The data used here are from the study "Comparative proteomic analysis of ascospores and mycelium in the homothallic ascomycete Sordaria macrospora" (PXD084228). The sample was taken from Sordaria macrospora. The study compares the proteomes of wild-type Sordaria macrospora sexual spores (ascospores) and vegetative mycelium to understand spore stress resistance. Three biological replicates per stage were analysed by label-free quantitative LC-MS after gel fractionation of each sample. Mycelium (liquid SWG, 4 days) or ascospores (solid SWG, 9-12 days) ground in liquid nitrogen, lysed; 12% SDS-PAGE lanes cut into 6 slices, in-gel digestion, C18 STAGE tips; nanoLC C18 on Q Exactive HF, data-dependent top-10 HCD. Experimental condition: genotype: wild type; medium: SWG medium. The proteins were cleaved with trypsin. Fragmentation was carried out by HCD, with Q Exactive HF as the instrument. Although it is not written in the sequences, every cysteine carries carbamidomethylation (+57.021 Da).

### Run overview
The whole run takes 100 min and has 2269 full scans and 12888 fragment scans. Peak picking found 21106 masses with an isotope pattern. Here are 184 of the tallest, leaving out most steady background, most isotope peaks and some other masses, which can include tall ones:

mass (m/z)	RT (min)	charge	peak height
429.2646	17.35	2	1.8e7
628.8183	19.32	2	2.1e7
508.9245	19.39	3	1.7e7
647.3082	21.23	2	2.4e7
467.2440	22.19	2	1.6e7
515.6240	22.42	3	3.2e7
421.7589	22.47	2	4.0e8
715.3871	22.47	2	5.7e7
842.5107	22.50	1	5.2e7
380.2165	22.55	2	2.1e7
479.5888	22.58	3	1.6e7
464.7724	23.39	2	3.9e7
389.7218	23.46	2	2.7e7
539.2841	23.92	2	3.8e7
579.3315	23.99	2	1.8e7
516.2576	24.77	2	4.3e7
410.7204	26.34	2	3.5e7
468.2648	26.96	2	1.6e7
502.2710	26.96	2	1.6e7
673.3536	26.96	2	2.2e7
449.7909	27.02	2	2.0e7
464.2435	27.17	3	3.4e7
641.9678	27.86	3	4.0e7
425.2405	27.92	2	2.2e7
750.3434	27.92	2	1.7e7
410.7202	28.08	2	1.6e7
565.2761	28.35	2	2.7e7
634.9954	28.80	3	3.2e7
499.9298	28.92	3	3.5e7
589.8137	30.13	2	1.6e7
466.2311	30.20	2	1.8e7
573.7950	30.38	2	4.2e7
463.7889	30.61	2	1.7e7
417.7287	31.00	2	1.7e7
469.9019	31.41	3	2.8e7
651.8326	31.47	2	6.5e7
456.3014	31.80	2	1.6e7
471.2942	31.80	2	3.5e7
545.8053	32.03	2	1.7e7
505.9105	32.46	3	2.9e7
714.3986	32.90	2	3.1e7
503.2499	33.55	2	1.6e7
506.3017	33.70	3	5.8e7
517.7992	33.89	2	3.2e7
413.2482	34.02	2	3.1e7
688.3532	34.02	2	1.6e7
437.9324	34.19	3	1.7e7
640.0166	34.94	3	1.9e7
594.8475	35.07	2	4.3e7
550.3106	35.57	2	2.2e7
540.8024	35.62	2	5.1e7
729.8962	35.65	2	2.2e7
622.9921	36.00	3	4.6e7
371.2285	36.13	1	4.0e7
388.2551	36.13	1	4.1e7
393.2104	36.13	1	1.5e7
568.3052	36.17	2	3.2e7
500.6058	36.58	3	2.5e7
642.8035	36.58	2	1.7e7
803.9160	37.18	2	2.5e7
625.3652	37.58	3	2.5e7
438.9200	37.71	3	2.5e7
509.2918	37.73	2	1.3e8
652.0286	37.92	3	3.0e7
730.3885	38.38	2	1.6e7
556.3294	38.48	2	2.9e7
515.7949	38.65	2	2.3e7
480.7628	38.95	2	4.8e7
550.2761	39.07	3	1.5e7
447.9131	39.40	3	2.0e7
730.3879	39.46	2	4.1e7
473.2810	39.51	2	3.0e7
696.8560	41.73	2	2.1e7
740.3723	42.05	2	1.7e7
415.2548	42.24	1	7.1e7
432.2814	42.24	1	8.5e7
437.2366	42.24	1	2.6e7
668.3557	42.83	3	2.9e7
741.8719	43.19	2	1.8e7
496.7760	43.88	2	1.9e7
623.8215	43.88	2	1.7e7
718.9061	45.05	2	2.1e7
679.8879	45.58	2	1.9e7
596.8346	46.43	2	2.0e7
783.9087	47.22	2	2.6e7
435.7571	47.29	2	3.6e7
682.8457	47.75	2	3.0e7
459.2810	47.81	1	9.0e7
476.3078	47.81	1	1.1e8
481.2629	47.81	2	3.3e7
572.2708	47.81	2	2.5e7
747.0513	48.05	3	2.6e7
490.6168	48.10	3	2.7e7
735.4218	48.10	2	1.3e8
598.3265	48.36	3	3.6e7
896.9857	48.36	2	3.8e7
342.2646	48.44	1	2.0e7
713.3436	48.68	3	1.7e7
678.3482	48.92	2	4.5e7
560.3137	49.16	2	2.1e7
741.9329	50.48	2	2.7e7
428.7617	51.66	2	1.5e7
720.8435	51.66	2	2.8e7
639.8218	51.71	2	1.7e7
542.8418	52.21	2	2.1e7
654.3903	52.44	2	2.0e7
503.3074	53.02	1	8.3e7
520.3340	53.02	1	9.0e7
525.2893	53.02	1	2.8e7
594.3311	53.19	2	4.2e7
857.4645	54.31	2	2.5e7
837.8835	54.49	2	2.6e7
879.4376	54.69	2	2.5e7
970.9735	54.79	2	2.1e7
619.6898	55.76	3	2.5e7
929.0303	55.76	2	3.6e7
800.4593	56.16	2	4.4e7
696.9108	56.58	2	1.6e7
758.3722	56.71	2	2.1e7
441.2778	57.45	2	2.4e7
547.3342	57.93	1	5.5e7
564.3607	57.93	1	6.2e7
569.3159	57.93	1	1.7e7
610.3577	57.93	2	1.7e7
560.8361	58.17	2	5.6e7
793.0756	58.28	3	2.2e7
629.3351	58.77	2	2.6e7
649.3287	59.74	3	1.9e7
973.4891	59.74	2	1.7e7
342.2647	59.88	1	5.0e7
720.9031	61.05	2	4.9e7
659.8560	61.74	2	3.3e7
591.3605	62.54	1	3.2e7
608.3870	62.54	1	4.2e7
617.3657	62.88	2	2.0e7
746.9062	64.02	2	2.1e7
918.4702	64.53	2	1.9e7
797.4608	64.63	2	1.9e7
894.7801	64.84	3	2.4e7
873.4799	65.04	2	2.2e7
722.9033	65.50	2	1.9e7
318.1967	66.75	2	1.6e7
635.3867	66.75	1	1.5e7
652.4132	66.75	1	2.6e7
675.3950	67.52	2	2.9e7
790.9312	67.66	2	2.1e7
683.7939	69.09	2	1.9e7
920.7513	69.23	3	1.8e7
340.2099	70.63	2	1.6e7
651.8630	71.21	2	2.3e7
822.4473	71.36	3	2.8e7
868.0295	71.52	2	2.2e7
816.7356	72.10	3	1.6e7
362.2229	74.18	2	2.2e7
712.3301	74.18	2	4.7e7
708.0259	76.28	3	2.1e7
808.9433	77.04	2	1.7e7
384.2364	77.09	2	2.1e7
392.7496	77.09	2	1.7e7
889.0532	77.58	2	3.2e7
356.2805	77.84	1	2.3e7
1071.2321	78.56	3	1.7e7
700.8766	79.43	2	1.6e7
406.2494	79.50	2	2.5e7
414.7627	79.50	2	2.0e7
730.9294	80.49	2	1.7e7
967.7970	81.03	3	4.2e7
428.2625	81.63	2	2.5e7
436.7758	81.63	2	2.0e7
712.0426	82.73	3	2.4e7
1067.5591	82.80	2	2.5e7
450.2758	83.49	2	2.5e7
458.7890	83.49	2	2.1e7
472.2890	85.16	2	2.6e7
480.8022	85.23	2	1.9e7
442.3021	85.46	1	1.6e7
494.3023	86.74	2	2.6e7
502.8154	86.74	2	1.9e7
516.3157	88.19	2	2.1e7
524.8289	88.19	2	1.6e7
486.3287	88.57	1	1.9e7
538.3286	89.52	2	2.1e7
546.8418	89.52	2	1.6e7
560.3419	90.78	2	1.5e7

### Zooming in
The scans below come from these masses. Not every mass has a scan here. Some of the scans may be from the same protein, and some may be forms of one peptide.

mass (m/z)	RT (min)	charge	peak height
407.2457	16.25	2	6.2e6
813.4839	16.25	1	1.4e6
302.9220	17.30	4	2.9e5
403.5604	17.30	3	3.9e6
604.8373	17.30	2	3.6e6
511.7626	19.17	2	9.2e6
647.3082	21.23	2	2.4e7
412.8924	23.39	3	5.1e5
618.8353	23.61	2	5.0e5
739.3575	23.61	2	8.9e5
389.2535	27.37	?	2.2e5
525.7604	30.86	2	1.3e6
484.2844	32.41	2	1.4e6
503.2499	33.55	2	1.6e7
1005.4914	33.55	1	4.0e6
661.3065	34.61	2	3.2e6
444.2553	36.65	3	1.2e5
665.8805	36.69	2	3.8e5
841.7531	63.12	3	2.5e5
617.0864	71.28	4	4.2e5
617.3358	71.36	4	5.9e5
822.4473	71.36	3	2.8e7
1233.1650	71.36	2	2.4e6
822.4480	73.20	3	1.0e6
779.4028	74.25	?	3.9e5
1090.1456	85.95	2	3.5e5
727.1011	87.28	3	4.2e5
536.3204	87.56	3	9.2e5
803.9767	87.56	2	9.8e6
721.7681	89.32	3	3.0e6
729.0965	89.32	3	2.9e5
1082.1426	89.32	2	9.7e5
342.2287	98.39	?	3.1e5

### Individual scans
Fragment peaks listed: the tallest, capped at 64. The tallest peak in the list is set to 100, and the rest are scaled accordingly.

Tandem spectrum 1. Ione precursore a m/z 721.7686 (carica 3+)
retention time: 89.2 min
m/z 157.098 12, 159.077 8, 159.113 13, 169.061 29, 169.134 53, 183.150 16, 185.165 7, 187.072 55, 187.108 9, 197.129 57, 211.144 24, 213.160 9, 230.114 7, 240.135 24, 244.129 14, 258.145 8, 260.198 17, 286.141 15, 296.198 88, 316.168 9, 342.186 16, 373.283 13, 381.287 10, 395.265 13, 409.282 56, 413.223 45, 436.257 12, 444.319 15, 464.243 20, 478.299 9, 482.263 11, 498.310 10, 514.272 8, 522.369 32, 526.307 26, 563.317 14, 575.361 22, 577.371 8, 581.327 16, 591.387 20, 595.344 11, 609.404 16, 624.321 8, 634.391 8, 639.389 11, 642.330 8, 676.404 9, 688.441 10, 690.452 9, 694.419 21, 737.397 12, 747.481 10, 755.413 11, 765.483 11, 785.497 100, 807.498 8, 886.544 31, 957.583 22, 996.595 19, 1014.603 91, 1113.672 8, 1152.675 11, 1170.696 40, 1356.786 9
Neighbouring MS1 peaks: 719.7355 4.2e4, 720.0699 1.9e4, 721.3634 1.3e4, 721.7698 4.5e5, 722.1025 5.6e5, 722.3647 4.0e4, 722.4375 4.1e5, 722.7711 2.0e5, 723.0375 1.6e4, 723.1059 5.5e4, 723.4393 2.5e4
Peptide call: EGVPVVLISVGVGATPLMAILK 99%
Peak assignments: 260.198: y(2); 373.283: y(3); 444.319: y(4); 575.361: y(5); 688.441: y(6); 785.497: y(7); 886.544: y(8); 957.583: y(9); 1014.603: y(10); 1113.672: y(11); 1170.696: y(12); 1356.786: y(14); 187.072: b(2); 286.141: b(3); 482.263: b(5); 581.327: b(6); 694.419: b(7); 807.498: b(8); 996.595: y(10)-H2O; 1152.675: y(12)-H2O; 169.061: b(2)-H2O; 563.317: b(6)-H2O; 676.404: b(7)-H2O; 159.077: a(2); 258.145: a(3); 157.098: internal-GV; 159.113: internal-SV-CO; 169.134: internal-VP-CO; 183.150: internal-PL-CO; 185.165: internal-VL-CO; 187.108: internal-SV; 197.129: internal-VP; 211.144: internal-PL; 213.160: internal-VL; 230.114: internal-GAT; 244.129: internal-SVG; 296.198: internal-VPV; 316.168: internal-LMA; 342.186: internal-PLM; 395.265: internal-VPVV; 409.282: internal-PVVL; 413.223: internal-PLMA; 522.369: internal-PVVLI; 526.307: internal-PLMAI; 639.389: internal-PLMAIL

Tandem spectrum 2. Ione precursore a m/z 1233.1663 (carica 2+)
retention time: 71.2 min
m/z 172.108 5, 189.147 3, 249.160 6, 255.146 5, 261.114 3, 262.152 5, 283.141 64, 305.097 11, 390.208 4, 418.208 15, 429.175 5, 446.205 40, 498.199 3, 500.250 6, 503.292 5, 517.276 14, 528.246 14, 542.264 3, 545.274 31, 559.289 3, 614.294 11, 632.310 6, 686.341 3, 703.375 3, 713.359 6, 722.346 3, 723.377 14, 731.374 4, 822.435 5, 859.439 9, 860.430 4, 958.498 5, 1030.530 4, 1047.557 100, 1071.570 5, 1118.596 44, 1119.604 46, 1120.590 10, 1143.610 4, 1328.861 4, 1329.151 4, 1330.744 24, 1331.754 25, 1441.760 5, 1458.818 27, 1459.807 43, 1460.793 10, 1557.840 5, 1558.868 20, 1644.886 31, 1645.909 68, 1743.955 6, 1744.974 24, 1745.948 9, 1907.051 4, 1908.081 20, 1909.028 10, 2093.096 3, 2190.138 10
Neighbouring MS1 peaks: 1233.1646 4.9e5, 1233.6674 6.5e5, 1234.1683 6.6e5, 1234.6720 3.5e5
Peptide call: YLPGQYVSVQVLAPQVGYLQSR 99%
Peak assignments: 262.152: y(2); 390.208: y(3); 503.292: y(4); 723.377: y(6); 822.435: y(7); 1047.557: y(9); 1118.596: y(10); 1330.744: y(12); 1458.818: y(13); 1644.886: y(15); 1743.955: y(16); 1907.051: y(17); 559.289: b(5); 722.346: b(6); 1030.530: y(9)-NH3; 1441.760: y(13)-NH3; 542.264: b(5)-NH3; 249.160: a(2); 283.141: internal-PGQ; 446.205: internal-PGQY; 545.274: internal-PGQYV; 1119.604: y(10) 13C; 1331.754: y(12) 13C

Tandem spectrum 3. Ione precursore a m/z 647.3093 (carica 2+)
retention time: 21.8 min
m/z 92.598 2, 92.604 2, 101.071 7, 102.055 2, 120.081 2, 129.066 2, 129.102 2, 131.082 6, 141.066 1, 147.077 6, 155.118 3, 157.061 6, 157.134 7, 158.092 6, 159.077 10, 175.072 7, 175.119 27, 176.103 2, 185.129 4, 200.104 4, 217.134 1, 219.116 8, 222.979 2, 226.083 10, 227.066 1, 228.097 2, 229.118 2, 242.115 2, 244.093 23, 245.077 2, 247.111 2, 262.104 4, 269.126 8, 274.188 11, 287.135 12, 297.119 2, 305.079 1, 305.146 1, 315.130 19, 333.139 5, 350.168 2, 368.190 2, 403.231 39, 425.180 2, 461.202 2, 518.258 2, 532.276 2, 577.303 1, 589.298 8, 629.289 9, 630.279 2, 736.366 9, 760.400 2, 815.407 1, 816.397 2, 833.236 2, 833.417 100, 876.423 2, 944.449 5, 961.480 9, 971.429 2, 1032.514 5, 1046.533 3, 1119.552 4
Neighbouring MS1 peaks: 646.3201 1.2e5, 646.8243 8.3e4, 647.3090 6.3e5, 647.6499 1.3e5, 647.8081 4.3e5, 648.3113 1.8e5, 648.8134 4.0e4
Peptide call: SSSAQPFGEEVR 99%
Peak assignments: 175.119: y(1); 274.188: y(2); 403.231: y(3); 532.276: y(4); 589.298: y(5); 736.366: y(6); 833.417: y(7); 961.480: y(8); 1032.514: y(9); 1119.552: y(10); 175.072: b(2); 262.104: b(3); 333.139: b(4); 461.202: b(5); 158.092: y(1)-NH3; 815.407: y(7)-H2O; 816.397: y(7)-NH3; 944.449: y(8)-NH3; 157.061: b(2)-H2O; 244.093: b(3)-H2O; 315.130: b(4)-H2O; 147.077: a(2); 305.146: a(4); 131.082: internal-SA-CO; 141.066: internal-SA-H2O; 159.077: internal-SA; 200.104: internal-AQ; 229.118: internal-EV; 269.126: internal-SAQ-H2O; 287.135: internal-SAQ; 101.071: imm. Q; 102.055: imm. E; 120.081: imm. F

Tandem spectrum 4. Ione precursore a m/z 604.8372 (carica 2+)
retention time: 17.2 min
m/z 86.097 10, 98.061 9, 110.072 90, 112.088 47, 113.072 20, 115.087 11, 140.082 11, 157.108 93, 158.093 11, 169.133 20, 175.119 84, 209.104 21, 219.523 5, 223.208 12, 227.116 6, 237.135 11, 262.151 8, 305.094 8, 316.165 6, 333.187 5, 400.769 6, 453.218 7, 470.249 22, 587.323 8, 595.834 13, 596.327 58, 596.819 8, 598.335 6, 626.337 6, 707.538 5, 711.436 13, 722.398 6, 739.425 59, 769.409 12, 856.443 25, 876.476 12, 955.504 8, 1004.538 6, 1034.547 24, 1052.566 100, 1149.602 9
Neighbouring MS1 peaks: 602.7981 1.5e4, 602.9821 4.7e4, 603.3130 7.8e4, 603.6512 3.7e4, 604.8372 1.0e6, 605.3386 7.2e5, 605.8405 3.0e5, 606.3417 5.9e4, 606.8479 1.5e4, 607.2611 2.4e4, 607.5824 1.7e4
Peptide call: RPVSWIHASR 99%
Peak assignments: 175.119: y(1); 262.151: y(2); 333.187: y(3); 470.249: y(4); 769.409: y(6); 856.443: y(7); 955.504: y(8); 1052.566: y(9); 626.337: b(5); 739.425: b(6); 876.476: b(7); 1034.547: b(9); 157.108: y(1)-H2O; 158.093: y(1)-NH3; 316.165: y(3)-NH3; 453.218: y(4)-NH3; 237.135: b(2)-NH3; 722.398: b(6)-NH3; 595.834: precursor-H2O++; 596.327: precursor-NH3++; 209.104: internal-HA; 86.097: imm. L/I; 110.072: imm. H; 112.088: imm. R-NH3

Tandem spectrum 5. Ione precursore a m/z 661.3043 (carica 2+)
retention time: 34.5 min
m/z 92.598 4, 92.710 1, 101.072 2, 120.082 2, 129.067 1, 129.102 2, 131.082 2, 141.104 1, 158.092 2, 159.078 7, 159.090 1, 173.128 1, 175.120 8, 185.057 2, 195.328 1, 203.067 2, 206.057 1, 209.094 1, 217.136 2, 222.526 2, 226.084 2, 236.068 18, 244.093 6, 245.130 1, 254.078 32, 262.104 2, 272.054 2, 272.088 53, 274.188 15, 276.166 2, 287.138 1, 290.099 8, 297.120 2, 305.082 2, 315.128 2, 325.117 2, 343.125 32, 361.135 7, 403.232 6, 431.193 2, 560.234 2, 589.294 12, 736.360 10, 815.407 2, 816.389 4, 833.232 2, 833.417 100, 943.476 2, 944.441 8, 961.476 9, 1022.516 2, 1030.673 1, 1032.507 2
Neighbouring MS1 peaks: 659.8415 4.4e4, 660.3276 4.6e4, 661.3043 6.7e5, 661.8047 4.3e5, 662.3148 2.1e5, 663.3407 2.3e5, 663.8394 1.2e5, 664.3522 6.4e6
Relative to scan 3, this peptide measures about 27.99 Da heavier. Recurring here: scan 3's y(1), y(2), y(3), y(5), y(6), y(7), y(8) and y(9). Shifted by that mass: that scan's b(2) to 203.067, b(3) to 290.099, b(4) to 361.135.
Peptide call: [Formyl]-SSSAQPFGEEVR 85%; other 15%
Peak assignments: 175.120: y(1); 274.188: y(2); 403.232: y(3); 589.294: y(5); 736.360: y(6); 833.417: y(7); 961.476: y(8); 1032.507: y(9); 203.067: b(2); 290.099: b(3); 361.135: b(4); 158.092: y(1)-NH3; 815.407: y(7)-H2O; 816.389: y(7)-NH3; 944.441: y(8)-NH3; 185.057: b(2)-H2O; 272.088: b(3)-H2O; 343.125: b(4)-H2O; 262.104: a(3); 131.082: internal-SA-CO; 159.078: internal-SA; 217.136: internal-PF-CO; 245.130: internal-PF; 287.138: internal-SAQ; 431.193: internal-PFGE; 560.234: internal-PFGEE; 101.072: imm. Q; 120.082: imm. F

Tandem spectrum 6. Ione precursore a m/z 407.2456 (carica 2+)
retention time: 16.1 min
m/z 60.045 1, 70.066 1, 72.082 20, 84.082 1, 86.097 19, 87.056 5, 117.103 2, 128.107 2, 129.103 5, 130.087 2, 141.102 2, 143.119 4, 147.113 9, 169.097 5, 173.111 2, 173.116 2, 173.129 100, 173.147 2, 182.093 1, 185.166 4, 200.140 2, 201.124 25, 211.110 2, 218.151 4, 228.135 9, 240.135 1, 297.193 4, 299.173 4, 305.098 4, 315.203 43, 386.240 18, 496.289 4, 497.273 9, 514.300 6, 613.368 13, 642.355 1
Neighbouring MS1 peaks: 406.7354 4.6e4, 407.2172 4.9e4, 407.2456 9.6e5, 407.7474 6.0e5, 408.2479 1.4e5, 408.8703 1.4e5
Peptide call: SLVQAPAK 99%
Peak assignments: 147.113: y(1); 218.151: y(2); 315.203: y(3); 386.240: y(4); 514.300: y(5); 613.368: y(6); 201.124: b(2); 129.103: y(1)-H2O; 130.087: y(1)-NH3; 200.140: y(2)-H2O; 297.193: y(3)-H2O; 497.273: y(5)-NH3; 60.045: a(1); 173.129: a(2); 141.102: internal-AP-CO; 169.097: internal-AP; 228.135: internal-VQ; 240.135: internal-APA; 299.173: internal-VQA; 70.066: imm. P; 72.082: imm. V; 84.082: imm. K-NH3; 86.097: imm. L/I

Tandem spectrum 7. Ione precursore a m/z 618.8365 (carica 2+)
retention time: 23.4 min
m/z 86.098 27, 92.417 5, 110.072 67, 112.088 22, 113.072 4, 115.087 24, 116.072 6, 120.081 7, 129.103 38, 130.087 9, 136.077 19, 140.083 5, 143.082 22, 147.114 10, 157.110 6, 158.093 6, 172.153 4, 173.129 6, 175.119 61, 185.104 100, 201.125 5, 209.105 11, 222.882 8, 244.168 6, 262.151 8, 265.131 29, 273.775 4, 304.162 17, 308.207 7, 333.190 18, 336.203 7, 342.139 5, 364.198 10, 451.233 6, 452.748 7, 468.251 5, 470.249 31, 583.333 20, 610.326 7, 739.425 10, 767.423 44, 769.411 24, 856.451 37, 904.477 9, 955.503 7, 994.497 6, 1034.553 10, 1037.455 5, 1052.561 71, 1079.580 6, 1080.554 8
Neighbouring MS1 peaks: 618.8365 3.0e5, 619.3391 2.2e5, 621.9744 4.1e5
Against scan 4, the neutral mass is about 28.00 Da heavier. Recurring here: scan 4's y(1), y(2), y(3), y(4), y(6), y(7), y(8) and y(9). Moved by the same mass: that scan's b(6) to 767.423, b(7) to 904.477.
Peptide call: [Formyl]-RPVSWIHASR 90%
Peak assignments: 175.119: y(1); 262.151: y(2); 333.190: y(3); 470.249: y(4); 583.333: y(5); 769.411: y(6); 856.451: y(7); 955.503: y(8); 1052.561: y(9); 185.104: b(1); 468.251: b(4); 767.423: b(6); 904.477: b(7); 452.748: b(7)++; 158.093: y(1)-NH3; 1034.553: y(9)-H2O; 265.131: b(2)-NH3; 364.198: b(3)-NH3; 451.233: b(4)-NH3; 157.110: a(1); 739.425: a(6); 610.326: precursor-NH3++; 209.105: internal-HA; 86.098: imm. L/I; 110.072: imm. H; 112.088: imm. R-NH3

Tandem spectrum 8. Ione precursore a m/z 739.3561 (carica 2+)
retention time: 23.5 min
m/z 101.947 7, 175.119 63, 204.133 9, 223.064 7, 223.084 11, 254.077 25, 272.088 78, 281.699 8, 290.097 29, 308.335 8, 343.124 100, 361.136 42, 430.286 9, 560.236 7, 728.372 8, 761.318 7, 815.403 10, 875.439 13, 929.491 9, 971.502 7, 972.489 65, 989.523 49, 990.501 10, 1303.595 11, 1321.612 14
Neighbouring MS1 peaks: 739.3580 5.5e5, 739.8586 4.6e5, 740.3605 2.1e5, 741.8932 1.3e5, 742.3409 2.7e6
Peptide call: [Formyl]-SSSAQPFGEEVRR 40%; other 60%
Peak assignments: 175.119: y(1); 430.286: y(3); 989.523: y(8); 290.097: b(3); 361.136: b(4); 1303.595: b(12); 728.372: y(6)-NH3; 875.439: y(7)-NH3; 971.502: y(8)-H2O; 972.489: y(8)-NH3; 272.088: b(3)-H2O; 343.124: b(4)-H2O; 560.236: internal-PFGEE

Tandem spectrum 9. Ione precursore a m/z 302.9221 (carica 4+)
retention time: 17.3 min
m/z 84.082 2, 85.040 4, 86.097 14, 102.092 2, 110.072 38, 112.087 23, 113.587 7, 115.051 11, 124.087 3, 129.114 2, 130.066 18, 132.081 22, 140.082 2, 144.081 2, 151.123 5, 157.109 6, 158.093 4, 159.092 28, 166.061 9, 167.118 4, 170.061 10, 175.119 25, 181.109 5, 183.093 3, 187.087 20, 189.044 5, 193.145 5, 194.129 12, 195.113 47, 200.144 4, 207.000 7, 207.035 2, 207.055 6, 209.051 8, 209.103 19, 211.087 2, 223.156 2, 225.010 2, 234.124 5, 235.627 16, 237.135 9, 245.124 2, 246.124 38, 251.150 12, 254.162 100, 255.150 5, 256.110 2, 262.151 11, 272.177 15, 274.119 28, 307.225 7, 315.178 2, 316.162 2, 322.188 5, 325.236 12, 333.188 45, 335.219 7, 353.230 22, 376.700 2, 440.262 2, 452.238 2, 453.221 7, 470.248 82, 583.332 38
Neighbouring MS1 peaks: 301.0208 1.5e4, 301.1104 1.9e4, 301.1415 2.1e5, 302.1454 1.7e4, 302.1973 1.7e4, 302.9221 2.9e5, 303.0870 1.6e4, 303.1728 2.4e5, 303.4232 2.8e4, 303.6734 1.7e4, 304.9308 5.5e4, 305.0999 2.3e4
Same neutral mass as scan 4, in a different charge state and at about the same time. Shared peaks include scan 4's y(1), y(2), y(3) and y(4).
Peptide call: RPVSWIHASR 99%
Peak assignments: 175.119: y(1); 262.151: y(2); 333.188: y(3); 470.248: y(4); 235.627: y(4)++; 583.332: y(5); 195.113: y(5)+++; 254.162: b(2); 353.230: b(3); 440.262: b(4); 157.109: y(1)-H2O; 158.093: y(1)-NH3; 245.124: y(2)-NH3; 315.178: y(3)-H2O; 316.162: y(3)-NH3; 452.238: y(4)-H2O; 453.221: y(4)-NH3; 376.700: y(6)-NH3++; 237.135: b(2)-NH3; 335.219: b(3)-H2O; 129.114: a(1); 325.236: a(3); 181.109: internal-HA-CO; 209.103: internal-HA; 223.156: internal-IH-CO; 246.124: internal-SW-CO; 251.150: internal-IH; 256.110: internal-SW-H2O; 274.119: internal-SW; 322.188: internal-IHA; 86.097: imm. L/I; 110.072: imm. H; 112.087: imm. R-NH3; 159.092: imm. W

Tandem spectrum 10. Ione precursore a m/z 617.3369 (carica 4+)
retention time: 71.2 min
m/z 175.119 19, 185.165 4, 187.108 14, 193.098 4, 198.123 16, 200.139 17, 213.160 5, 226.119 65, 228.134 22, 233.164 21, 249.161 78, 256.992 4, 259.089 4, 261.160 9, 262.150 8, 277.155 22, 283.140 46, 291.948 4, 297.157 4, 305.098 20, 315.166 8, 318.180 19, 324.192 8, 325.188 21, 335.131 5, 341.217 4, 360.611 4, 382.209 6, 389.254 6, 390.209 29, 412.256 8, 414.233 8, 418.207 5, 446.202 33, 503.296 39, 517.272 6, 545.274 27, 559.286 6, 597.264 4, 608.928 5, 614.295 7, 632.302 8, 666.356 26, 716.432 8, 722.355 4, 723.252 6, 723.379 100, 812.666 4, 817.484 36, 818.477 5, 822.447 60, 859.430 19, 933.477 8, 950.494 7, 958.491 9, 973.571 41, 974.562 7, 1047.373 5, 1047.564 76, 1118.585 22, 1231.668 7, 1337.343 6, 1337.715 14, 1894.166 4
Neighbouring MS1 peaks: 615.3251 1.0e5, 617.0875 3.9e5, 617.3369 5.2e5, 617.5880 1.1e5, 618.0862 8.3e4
Peptide call: YLPGQYVSVQVLAPQVGYLQSR as its M+1 isotope 95%
Peak assignments: 175.119: y(1); 262.150: y(2); 390.209: y(3); 503.296: y(4); 666.356: y(5); 723.379: y(6); 822.447: y(7); 950.494: y(8); 1047.564: y(9); 1118.585: y(10); 1231.668: y(11); 277.155: b(2); 559.286: b(5); 722.355: b(6); 933.477: y(8)-NH3; 249.161: a(2); 185.165: internal-VL-CO; 187.108: internal-VS; 198.123: internal-PQ-CO; 200.139: internal-VQ-CO; 213.160: internal-VL; 226.119: internal-PQ; 228.134: internal-VQ; 283.140: internal-PGQ; 297.157: internal-APQ; 315.166: internal-SVQ; 325.188: internal-PQV; 341.217: internal-QVL; 382.209: internal-PQVG; 412.256: internal-QVLA; 414.233: internal-VSVQ; 446.202: internal-PGQY; 545.274: internal-PGQYV; 632.302: internal-PGQYVS

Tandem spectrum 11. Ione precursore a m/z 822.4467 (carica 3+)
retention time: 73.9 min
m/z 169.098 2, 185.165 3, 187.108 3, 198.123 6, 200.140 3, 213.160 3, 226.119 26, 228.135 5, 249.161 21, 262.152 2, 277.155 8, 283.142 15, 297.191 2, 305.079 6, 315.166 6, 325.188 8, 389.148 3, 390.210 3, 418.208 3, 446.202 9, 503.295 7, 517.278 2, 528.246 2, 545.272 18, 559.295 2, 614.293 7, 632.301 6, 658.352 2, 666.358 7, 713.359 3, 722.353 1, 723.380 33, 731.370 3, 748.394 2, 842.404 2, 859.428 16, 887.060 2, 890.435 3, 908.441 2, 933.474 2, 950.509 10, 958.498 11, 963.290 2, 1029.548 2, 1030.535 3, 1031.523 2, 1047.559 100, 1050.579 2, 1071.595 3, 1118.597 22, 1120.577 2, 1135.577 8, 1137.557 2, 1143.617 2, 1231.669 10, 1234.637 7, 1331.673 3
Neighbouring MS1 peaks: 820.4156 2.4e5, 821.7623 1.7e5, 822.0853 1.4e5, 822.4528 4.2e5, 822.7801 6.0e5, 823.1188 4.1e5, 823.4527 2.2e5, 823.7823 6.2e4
The same neutral mass as scan 2, at another charge, but 3 min later. The peaks in common include that scan's b(6), y(2), y(3), y(4), y(6), y(9) and y(10).
Peptide call: YLPGQYVSVQVLAPQVGYLQSR 99%
Peak assignments: 262.152: y(2); 390.210: y(3); 503.295: y(4); 666.358: y(5); 723.380: y(6); 950.509: y(8); 1047.559: y(9); 1118.597: y(10); 277.155: b(2); 722.353: b(6); 1135.577: b(10); 933.474: y(8)-NH3; 1029.548: y(9)-H2O; 1030.535: y(9)-NH3; 890.435: b(8)-H2O; 249.161: a(2); 169.098: internal-AP; 185.165: internal-VL-CO; 187.108: internal-VS; 198.123: internal-PQ-CO; 200.140: internal-VQ-CO; 213.160: internal-VL; 226.119: internal-PQ; 228.135: internal-VQ; 283.142: internal-PGQ; 315.166: internal-SVQ; 325.188: internal-PQV; 446.202: internal-PGQY; 545.272: internal-PGQYV; 632.301: internal-PGQYVS

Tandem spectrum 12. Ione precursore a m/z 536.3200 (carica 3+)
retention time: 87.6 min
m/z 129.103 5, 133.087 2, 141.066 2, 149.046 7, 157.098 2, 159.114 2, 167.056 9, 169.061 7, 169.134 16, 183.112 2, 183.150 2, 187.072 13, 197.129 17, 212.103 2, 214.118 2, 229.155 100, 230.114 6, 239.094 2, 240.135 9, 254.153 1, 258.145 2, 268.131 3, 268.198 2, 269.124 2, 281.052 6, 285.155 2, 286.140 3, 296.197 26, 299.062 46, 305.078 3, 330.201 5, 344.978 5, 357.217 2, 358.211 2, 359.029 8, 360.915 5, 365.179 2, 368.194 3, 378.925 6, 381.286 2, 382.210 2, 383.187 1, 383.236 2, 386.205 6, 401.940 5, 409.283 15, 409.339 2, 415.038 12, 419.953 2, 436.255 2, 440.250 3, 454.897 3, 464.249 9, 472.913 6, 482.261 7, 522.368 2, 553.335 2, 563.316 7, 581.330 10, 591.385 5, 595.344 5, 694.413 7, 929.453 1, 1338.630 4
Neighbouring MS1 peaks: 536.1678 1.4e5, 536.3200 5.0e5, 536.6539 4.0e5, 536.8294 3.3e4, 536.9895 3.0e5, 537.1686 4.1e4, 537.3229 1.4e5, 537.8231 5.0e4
Compared with scan 1, the neutral mass is about 556.35 Da lighter. Shared peaks include that scan's b(2), b(3), b(5), b(6) and b(7). Moved by the same mass: that scan's y(7) to 229.155 (y(2) here), y(8) to 330.201 (y(3) here).
Peptide call: EGVPVVLISVGVGATPL 99%
Peak assignments: 229.155: y(2); 330.201: y(3); 187.072: b(2); 286.140: b(3); 482.261: b(5); 581.330: b(6); 694.413: b(7); 440.250: y(5)-H2O; 169.061: b(2)-H2O; 268.131: b(3)-H2O; 365.179: b(4)-H2O; 464.249: b(5)-H2O; 563.316: b(6)-H2O; 258.145: a(3); 553.335: a(6); 212.103: internal-GAT-H2O; 214.118: internal-GVG; 230.114: internal-GAT; 254.153: internal-GVP; 285.155: internal-GVGA; 296.197: internal-VPV; 409.283: internal-PVVL; 522.368: internal-PVVLI

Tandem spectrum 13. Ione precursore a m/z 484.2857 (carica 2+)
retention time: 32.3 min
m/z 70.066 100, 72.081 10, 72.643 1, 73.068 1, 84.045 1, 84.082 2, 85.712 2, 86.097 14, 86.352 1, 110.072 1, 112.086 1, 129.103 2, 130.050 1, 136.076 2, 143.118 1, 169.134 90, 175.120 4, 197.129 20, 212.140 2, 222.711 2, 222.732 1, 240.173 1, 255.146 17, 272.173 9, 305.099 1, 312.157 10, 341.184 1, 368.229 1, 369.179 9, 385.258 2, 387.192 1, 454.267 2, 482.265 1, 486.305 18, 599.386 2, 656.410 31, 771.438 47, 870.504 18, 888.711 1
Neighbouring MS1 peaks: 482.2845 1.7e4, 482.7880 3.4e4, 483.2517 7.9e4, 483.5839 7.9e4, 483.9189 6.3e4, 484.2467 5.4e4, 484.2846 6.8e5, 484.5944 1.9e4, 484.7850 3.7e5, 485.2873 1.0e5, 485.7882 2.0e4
Peptide call: PVDGITLPR 99%
Peak assignments: 175.120: y(1); 272.173: y(2); 385.258: y(3); 486.305: y(4); 599.386: y(5); 656.410: y(6); 771.438: y(7); 870.504: y(8); 197.129: b(2); 312.157: b(3); 369.179: b(4); 482.265: b(5); 255.146: y(2)-NH3; 368.229: y(3)-NH3; 169.134: a(2); 341.184: a(4); 454.267: a(5); 70.066: imm. P; 72.081: imm. V; 86.097: imm. L/I; 112.086: imm. R-NH3

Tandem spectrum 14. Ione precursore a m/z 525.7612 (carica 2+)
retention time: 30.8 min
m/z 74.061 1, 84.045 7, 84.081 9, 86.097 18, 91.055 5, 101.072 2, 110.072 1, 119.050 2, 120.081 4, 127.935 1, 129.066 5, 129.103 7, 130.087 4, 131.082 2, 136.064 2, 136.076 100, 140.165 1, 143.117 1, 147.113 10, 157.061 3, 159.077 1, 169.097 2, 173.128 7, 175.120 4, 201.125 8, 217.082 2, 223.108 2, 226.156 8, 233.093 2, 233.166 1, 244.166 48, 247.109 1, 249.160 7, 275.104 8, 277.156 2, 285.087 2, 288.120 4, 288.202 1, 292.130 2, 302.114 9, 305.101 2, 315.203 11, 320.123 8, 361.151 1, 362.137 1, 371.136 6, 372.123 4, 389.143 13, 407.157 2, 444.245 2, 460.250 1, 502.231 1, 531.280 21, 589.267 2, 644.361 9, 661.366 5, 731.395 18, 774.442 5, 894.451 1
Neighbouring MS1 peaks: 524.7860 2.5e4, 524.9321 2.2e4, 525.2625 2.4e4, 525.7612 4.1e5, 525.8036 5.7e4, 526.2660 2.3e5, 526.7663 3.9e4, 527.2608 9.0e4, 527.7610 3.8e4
Peptide call: [Formyl]-QYSLSEAPK 90%
Peak assignments: 147.113: y(1); 244.166: y(2); 315.203: y(3); 444.245: y(4); 531.280: y(5); 644.361: y(6); 731.395: y(7); 894.451: y(8); 157.061: b(1); 320.123: b(2); 407.157: b(3); 129.103: y(1)-H2O; 130.087: y(1)-NH3; 226.156: y(2)-H2O; 302.114: b(2)-H2O; 389.143: b(3)-H2O; 502.231: b(4)-H2O; 589.267: b(5)-H2O; 129.066: a(1); 292.130: a(2); 169.097: internal-AP; 173.128: internal-SL-CO; 201.125: internal-SL; 217.082: internal-SE; 288.120: internal-SEA; 84.045: imm. E-H2O; 84.081: imm. K-NH3; 86.097: imm. L/I; 101.072: imm. Q; 136.076: imm. Y

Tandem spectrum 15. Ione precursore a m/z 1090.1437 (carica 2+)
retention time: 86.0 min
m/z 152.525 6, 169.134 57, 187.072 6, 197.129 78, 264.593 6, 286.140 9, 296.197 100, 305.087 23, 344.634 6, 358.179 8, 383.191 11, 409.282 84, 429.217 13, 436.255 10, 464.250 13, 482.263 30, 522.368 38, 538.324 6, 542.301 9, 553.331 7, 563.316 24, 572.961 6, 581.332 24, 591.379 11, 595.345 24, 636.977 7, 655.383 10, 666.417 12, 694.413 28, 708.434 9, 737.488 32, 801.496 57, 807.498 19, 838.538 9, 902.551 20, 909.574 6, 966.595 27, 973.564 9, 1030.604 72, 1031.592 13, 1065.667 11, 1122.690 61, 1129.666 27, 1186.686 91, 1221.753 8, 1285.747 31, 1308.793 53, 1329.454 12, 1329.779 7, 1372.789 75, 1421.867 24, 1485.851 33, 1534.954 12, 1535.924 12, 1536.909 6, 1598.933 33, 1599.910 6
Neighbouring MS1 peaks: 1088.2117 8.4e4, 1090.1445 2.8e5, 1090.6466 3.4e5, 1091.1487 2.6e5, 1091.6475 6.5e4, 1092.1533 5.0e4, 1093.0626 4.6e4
Compared with scan 1, the neutral mass is about 15.99 Da heavier. Shared peaks include scan 1's b(2), b(3), b(5), b(6), b(7) and b(8). Moved by the same mass: that scan's y(7) to 801.496, y(8) to 902.551, y(9) to 973.564, y(10) to 1030.604, y(11) to 1129.666.
Peptide call: EGVPVVLISVGVGATPLM[Oxidation]AILK 99%
Peak assignments: 801.496: y(7); 902.551: y(8); 973.564: y(9); 1030.604: y(10); 1129.666: y(11); 1186.686: y(12); 1285.747: y(13); 1372.789: y(14); 1485.851: y(15); 1598.933: y(16); 187.072: b(2); 286.140: b(3); 383.191: b(4); 482.263: b(5); 581.332: b(6); 694.413: b(7); 807.498: b(8); 737.488: y(7)-CH4SO; 838.538: y(8)-CH4SO; 909.574: y(9)-CH4SO; 966.595: y(10)-CH4SO; 1065.667: y(11)-CH4SO; 1122.690: y(12)-CH4SO; 1221.753: y(13)-CH4SO; 1308.793: y(14)-CH4SO; 1421.867: y(15)-CH4SO; 1534.954: y(16)-CH4SO; 464.250: b(5)-H2O; 563.316: b(6)-H2O; 553.331: a(6); 666.417: a(7); 169.134: internal-VP-CO; 197.129: internal-VP; 296.197: internal-VPV; 358.179: internal-PLM[Oxidation]; 409.282: internal-PVVL; 429.217: internal-PLM[Oxidation]A; 522.368: internal-PVVLI; 542.301: internal-PLM[Oxidation]AI; 655.383: internal-PLM[Oxidation]AIL

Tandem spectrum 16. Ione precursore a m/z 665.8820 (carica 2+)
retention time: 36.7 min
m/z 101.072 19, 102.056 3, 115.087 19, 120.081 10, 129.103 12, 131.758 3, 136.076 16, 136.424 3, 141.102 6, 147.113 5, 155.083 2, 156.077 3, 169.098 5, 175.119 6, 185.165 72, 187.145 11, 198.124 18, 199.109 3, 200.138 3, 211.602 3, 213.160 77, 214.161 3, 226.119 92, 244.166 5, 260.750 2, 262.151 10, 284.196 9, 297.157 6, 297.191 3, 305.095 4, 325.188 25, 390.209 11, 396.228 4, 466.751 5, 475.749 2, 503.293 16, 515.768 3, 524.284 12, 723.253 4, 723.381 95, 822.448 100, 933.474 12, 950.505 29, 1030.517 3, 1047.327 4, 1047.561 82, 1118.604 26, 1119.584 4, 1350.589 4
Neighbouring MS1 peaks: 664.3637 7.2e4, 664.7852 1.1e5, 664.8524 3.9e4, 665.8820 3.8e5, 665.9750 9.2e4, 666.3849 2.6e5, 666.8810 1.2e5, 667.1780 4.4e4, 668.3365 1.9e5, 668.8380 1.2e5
Relative to scan 2, the neutral mass is about 1134.57 Da lighter. Shared peaks include scan 2's y(2), y(3), y(4), y(6), y(7), y(9) and y(10).
Peptide call: VLAPQVGYLQSR 99%
Peak assignments: 175.119: y(1); 262.151: y(2); 390.209: y(3); 503.293: y(4); 723.381: y(6); 822.448: y(7); 950.505: y(8); 1047.561: y(9); 524.284: y(9)++; 1118.604: y(10); 213.160: b(2); 284.196: b(3); 933.474: y(8)-NH3; 466.751: y(8)-H2O++; 515.768: y(9)-NH3++; 185.165: a(2); 141.102: internal-AP-CO; 169.098: internal-AP; 198.124: internal-PQ-CO; 226.119: internal-PQ; 297.157: internal-APQ; 325.188: internal-PQV; 396.228: internal-APQV; 101.072: imm. Q; 136.076: imm. Y

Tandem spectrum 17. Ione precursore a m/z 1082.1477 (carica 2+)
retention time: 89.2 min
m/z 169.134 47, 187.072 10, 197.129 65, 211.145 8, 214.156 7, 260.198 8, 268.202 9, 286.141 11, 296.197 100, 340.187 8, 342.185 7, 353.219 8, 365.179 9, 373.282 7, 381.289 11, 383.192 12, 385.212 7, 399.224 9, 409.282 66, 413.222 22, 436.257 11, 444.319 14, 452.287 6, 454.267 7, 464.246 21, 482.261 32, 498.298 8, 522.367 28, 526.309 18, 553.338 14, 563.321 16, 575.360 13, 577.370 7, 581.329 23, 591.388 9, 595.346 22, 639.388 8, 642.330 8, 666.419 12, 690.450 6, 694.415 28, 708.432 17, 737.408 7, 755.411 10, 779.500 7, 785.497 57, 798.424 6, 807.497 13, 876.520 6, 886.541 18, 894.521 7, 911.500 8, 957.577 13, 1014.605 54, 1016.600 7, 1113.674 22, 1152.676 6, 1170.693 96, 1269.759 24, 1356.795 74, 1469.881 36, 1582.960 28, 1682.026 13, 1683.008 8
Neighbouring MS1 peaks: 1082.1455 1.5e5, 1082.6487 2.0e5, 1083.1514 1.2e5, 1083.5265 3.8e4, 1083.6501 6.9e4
The same neutral mass as scan 1, at another charge and at about the same time. Recurring here: that scan's y(5), y(7), y(8), y(9), y(10), y(11), y(12) and y(14).
Peptide call: EGVPVVLISVGVGATPLMAILK 99%
Peak assignments: 260.198: y(2); 373.282: y(3); 444.319: y(4); 575.360: y(5); 785.497: y(7); 886.541: y(8); 957.577: y(9); 1014.605: y(10); 1113.674: y(11); 1170.693: y(12); 1269.759: y(13); 1356.795: y(14); 1469.881: y(15); 1582.960: y(16); 1682.026: y(17); 187.072: b(2); 286.141: b(3); 383.192: b(4); 482.261: b(5); 581.329: b(6); 694.415: b(7); 807.497: b(8); 894.521: b(9); 1152.676: y(12)-H2O; 365.179: b(4)-H2O; 464.246: b(5)-H2O; 563.321: b(6)-H2O; 876.520: b(9)-H2O; 454.267: a(5); 553.338: a(6); 666.419: a(7); 779.500: a(8); 169.134: internal-VP-CO; 197.129: internal-VP; 211.145: internal-PL; 296.197: internal-VPV; 342.185: internal-PLM; 353.219: internal-GVPV; 409.282: internal-PVVL; 413.222: internal-PLMA; 522.367: internal-PVVLI; 526.309: internal-PLMAI; 639.388: internal-PLMAIL

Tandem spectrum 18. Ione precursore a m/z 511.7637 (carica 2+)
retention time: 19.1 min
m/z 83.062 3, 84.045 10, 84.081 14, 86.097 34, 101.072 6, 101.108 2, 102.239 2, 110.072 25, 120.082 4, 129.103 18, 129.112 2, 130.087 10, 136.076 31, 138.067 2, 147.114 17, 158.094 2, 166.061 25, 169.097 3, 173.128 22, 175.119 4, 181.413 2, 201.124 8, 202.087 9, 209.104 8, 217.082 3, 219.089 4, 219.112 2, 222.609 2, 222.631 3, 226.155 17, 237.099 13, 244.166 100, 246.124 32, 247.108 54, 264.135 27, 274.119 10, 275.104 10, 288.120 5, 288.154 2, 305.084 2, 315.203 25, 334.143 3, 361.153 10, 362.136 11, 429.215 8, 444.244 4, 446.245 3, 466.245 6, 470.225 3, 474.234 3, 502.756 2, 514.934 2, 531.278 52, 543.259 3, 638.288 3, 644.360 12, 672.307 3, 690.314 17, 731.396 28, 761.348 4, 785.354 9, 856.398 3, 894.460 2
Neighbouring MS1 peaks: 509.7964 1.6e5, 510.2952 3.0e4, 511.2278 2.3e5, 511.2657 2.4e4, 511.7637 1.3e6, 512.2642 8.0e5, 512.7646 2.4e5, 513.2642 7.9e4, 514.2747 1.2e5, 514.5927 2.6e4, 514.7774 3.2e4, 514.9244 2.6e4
Against scan 14, this peptide measures about 28.00 Da lighter. Recurring here: that scan's y(1), y(2), y(3), y(4), y(5), y(6), y(7) and y(8).
Peptide call: QYSLSEAPK 99%
Peak assignments: 147.114: y(1); 244.166: y(2); 315.203: y(3); 444.244: y(4); 531.278: y(5); 644.360: y(6); 731.396: y(7); 894.460: y(8); 129.103: y(1)-H2O; 130.087: y(1)-NH3; 226.155: y(2)-H2O; 274.119: b(2)-H2O; 275.104: b(2)-NH3; 361.153: b(3)-H2O; 362.136: b(3)-NH3; 474.234: b(4)-H2O; 690.314: b(6)-H2O; 761.348: b(7)-H2O; 101.072: a(1); 264.135: a(2); 502.756: precursor-H2O++; 169.097: internal-AP; 173.128: internal-SL-CO; 201.124: internal-SL; 217.082: internal-SE; 288.120: internal-SEA; 288.154: internal-SLS; 84.045: imm. E-H2O; 84.081: imm. K-NH3; 86.097: imm. L/I; 101.108: imm. K; 136.076: imm. Y

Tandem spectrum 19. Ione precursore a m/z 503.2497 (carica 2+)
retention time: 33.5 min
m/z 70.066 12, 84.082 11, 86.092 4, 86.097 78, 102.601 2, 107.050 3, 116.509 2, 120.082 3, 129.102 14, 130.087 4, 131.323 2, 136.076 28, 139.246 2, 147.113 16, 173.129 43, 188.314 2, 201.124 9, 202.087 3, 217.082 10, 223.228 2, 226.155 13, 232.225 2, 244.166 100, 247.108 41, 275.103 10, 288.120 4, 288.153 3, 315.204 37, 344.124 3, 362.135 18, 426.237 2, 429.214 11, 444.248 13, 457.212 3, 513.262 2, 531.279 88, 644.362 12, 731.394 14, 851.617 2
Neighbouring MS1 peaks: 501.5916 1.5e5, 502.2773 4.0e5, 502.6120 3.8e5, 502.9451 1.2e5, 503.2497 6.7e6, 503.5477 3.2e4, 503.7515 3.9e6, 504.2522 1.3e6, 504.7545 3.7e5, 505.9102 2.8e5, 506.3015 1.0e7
Relative to scan 18, the neutral mass is about 17.03 Da lighter. The peaks in common include scan 18's y(1), y(2), y(3), y(4), y(5), y(6) and y(7).
Peptide call: [Gln->pyro-Glu]-QYSLSEAPK 99%
Peak assignments: 147.113: y(1); 244.166: y(2); 315.204: y(3); 444.248: y(4); 531.279: y(5); 644.362: y(6); 731.394: y(7); 275.103: b(2); 362.135: b(3); 129.102: y(1)-H2O; 130.087: y(1)-NH3; 226.155: y(2)-H2O; 426.237: y(4)-H2O; 344.124: b(3)-H2O; 457.212: b(4)-H2O; 247.108: a(2); 173.129: internal-SL-CO; 201.124: internal-SL; 217.082: internal-SE; 288.120: internal-SEA; 70.066: imm. P; 84.082: imm. K-NH3; 86.097: imm. L/I; 136.076: imm. Y

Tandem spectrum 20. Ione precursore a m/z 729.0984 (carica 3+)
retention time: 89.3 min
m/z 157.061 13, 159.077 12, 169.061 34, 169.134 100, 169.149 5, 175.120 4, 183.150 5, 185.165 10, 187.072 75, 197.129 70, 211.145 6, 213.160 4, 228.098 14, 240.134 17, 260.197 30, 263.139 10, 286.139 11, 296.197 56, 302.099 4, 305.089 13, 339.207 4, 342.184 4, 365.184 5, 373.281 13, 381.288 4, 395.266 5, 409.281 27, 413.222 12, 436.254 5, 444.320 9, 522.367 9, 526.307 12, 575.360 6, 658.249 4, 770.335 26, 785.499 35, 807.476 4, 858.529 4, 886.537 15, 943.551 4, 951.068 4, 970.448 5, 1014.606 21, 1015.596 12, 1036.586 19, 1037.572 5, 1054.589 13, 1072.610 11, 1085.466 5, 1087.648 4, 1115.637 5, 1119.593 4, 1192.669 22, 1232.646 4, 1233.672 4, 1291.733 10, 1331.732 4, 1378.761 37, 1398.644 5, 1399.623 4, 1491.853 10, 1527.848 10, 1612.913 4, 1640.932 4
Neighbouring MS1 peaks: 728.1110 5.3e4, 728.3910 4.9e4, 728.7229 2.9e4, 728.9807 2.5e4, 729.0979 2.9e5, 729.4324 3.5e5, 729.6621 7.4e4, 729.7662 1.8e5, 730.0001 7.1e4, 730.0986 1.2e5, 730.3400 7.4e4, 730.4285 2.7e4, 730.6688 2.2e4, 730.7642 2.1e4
Peptide call: no confident match

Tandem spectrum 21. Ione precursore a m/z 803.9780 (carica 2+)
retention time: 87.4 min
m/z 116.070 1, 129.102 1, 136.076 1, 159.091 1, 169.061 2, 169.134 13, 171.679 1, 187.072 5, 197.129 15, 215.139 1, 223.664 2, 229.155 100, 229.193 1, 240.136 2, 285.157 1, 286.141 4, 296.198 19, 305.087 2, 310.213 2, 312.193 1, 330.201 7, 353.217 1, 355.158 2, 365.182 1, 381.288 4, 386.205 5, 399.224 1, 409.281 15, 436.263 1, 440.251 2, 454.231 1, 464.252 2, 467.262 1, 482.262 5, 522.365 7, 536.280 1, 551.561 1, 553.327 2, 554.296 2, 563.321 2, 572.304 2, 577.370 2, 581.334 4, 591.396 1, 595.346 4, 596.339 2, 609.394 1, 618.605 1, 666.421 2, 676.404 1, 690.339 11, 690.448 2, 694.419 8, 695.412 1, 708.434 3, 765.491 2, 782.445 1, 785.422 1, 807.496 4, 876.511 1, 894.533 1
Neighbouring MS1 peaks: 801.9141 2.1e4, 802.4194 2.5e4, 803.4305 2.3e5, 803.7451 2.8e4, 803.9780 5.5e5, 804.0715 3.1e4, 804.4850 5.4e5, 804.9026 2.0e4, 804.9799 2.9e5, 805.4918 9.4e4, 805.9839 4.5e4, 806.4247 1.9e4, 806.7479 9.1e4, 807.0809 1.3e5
The same neutral mass as scan 12, at another charge and at about the same time. Shared peaks include that scan's b(2), b(3), b(5), b(6), b(7), y(2) and y(3).
Peptide call: EGVPVVLISVGVGATPL 99%
Peak assignments: 229.155: y(2); 330.201: y(3); 187.072: b(2); 286.141: b(3); 482.262: b(5); 581.334: b(6); 694.419: b(7); 807.496: b(8); 894.533: b(9); 312.193: y(3)-H2O; 440.251: y(5)-H2O; 596.339: y(7)-H2O; 695.412: y(8)-H2O; 782.445: y(9)-H2O; 169.061: b(2)-H2O; 365.182: b(4)-H2O; 464.252: b(5)-H2O; 563.321: b(6)-H2O; 676.404: b(7)-H2O; 876.511: b(9)-H2O; 666.421: a(7); 169.134: internal-VP-CO; 197.129: internal-VP; 285.157: internal-GVGA; 296.198: internal-VPV; 353.217: internal-GVPV; 409.281: internal-PVVL; 522.365: internal-PVVLI

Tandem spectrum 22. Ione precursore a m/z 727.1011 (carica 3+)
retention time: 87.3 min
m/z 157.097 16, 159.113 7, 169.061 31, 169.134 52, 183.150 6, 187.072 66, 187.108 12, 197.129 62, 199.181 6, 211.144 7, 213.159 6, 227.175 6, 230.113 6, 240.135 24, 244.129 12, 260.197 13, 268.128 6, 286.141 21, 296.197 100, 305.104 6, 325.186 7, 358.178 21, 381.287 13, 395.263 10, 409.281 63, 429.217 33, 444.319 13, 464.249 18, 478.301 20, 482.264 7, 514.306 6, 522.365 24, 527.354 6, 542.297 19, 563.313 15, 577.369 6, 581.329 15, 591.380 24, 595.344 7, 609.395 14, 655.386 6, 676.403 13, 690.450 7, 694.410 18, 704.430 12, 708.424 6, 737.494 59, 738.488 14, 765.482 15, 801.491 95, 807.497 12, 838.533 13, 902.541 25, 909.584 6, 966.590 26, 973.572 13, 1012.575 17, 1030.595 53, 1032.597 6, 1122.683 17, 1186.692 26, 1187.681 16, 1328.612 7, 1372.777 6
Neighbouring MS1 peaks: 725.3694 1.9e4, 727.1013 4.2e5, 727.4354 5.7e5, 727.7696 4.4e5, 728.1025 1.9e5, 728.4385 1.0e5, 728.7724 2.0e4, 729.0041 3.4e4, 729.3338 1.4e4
Same neutral mass as scan 15, in a different charge state. Shared peaks include scan 15's b(7), b(8), y(7), y(8), y(9), y(10), y(12) and y(14).
Peptide call: EGVPVVLISVGVGATPLM[Oxidation]AILK 99%
Peak assignments: 260.197: y(2); 444.319: y(4); 704.430: y(6); 801.491: y(7); 902.541: y(8); 973.572: y(9); 1030.595: y(10); 1186.692: y(12); 1372.777: y(14); 187.072: b(2); 286.141: b(3); 482.264: b(5); 581.329: b(6); 694.410: b(7); 807.497: b(8); 527.354: y(5)-CH4SO; 737.494: y(7)-CH4SO; 909.584: y(9)-CH4SO; 1012.575: y(10)-H2O; 1122.683: y(12)-CH4SO; 169.061: b(2)-H2O; 268.128: b(3)-H2O; 464.249: b(5)-H2O; 563.313: b(6)-H2O; 676.403: b(7)-H2O; 1032.597: b(11)-H2O; 230.113: internal-GAT; 244.129: internal-SVG; 296.197: internal-VPV; 358.178: internal-PLM[Oxidation]; 395.263: internal-VPVV; 409.281: internal-PVVL; 429.217: internal-PLM[Oxidation]A; 522.365: internal-PVVLI; 542.297: internal-PLM[Oxidation]AI; 609.395: internal-PVVLIS; 655.386: internal-PLM[Oxidation]AIL

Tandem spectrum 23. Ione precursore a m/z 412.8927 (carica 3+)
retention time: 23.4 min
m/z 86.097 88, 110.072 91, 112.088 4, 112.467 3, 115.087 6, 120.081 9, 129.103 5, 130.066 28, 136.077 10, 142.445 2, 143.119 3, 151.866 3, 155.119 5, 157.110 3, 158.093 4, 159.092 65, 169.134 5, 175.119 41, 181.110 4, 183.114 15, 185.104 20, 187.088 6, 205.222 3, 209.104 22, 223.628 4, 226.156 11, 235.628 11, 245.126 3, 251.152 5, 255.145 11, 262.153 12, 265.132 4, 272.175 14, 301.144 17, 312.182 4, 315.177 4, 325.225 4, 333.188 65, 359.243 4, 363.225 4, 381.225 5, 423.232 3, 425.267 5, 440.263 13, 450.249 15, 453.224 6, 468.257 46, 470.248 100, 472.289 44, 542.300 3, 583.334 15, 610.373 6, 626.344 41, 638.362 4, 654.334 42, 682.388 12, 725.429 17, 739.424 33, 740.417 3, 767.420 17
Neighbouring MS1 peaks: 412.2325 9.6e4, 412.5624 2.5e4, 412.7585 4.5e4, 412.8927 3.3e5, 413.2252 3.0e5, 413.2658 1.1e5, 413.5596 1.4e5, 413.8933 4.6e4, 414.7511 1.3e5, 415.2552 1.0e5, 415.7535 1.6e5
Same neutral mass as scan 7, in a different charge state and at about the same time. The peaks in common include scan 7's b(1), b(4), b(6), y(1), y(2), y(3), y(4) and y(5).
Peptide call: [Formyl]-RPVSWIHASR 85%; other 15%
Peak assignments: 175.119: y(1); 262.153: y(2); 333.188: y(3); 470.248: y(4); 235.628: y(4)++; 583.334: y(5); 185.104: b(1); 381.225: b(3); 468.257: b(4); 654.334: b(5); 767.420: b(6); 158.093: y(1)-NH3; 245.126: y(2)-NH3; 315.177: y(3)-H2O; 453.224: y(4)-NH3; 265.132: b(2)-NH3; 450.249: b(4)-H2O; 157.110: a(1); 440.263: a(4); 626.344: a(5); 739.424: a(6); 181.110: internal-HA-CO; 209.104: internal-HA; 251.152: internal-IH; 86.097: imm. L/I; 110.072: imm. H; 112.088: imm. R-NH3; 159.092: imm. W

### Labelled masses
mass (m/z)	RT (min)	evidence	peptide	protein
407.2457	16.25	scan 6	SLVQAPAK	nitric oxide dioxygenase (A0A8S8ZP45)
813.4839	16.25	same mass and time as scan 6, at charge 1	SLVQAPAK	nitric oxide dioxygenase (A0A8S8ZP45)
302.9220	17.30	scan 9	RPVSWIHASR	nitric oxide dioxygenase (A0A8S8ZP45)
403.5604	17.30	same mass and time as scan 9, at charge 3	RPVSWIHASR	nitric oxide dioxygenase (A0A8S8ZP45)
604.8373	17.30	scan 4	RPVSWIHASR	nitric oxide dioxygenase (A0A8S8ZP45)
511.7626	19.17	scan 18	QYSLSEAPK	nitric oxide dioxygenase (A0A8S8ZP45)
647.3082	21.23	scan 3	SSSAQPFGEEVR	nitric oxide dioxygenase (A0A8S8ZP45)
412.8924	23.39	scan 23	[Formyl]-RPVSWIHASR	nitric oxide dioxygenase (A0A8S8ZP45)
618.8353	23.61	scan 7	[Formyl]-RPVSWIHASR	nitric oxide dioxygenase (A0A8S8ZP45)
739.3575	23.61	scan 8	[Formyl]-SSSAQPFGEEVRR (only a guess)	nitric oxide dioxygenase (A0A8S8ZP45), if the peptide is right
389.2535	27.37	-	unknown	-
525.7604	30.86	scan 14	[Formyl]-QYSLSEAPK	nitric oxide dioxygenase (A0A8S8ZP45)
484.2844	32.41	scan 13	PVDGITLPR	nitric oxide dioxygenase (A0A8S8ZP45)
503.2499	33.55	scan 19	[Gln->pyro-Glu]-QYSLSEAPK	nitric oxide dioxygenase (A0A8S8ZP45)
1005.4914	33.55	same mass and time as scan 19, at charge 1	[Gln->pyro-Glu]-QYSLSEAPK	nitric oxide dioxygenase (A0A8S8ZP45)
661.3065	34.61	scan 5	[Formyl]-SSSAQPFGEEVR	nitric oxide dioxygenase (A0A8S8ZP45)
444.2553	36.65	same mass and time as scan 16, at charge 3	VLAPQVGYLQSR	nitric oxide dioxygenase (A0A8S8ZP45)
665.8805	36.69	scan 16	VLAPQVGYLQSR	nitric oxide dioxygenase (A0A8S8ZP45)
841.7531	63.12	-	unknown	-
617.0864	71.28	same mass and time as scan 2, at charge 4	YLPGQYVSVQVLAPQVGYLQSR	nitric oxide dioxygenase (A0A8S8ZP45)
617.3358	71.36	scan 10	YLPGQYVSVQVLAPQVGYLQSR as its M+1 isotope	nitric oxide dioxygenase (A0A8S8ZP45)
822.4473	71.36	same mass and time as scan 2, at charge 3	YLPGQYVSVQVLAPQVGYLQSR	nitric oxide dioxygenase (A0A8S8ZP45)
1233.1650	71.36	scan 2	YLPGQYVSVQVLAPQVGYLQSR	nitric oxide dioxygenase (A0A8S8ZP45)
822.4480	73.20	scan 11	YLPGQYVSVQVLAPQVGYLQSR	nitric oxide dioxygenase (A0A8S8ZP45)
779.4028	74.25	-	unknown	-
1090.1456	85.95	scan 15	EGVPVVLISVGVGATPLM[Oxidation]AILK	nitric oxide dioxygenase (A0A8S8ZP45)
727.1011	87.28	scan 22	EGVPVVLISVGVGATPLM[Oxidation]AILK	nitric oxide dioxygenase (A0A8S8ZP45)
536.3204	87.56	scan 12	EGVPVVLISVGVGATPL	nitric oxide dioxygenase (A0A8S8ZP45)
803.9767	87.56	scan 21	EGVPVVLISVGVGATPL	nitric oxide dioxygenase (A0A8S8ZP45)
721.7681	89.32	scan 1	EGVPVVLISVGVGATPLMAILK	nitric oxide dioxygenase (A0A8S8ZP45)
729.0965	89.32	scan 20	unknown	-
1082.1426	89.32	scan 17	EGVPVVLISVGVGATPLMAILK	nitric oxide dioxygenase (A0A8S8ZP45)
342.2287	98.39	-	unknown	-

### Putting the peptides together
- Scans 1, 2, 3, 4, 5, 6, 7, 9, 10, 11, 12, 13, 14, 15, 16, 17, 18, 19, 21, 22 and 23: 9 peptides of nitric oxide dioxygenase (SMACR_05696, A0A8S8ZP45). These scans cover residues 176-215 and 273-324 of its 419 residues. Scan 8 may belong here too.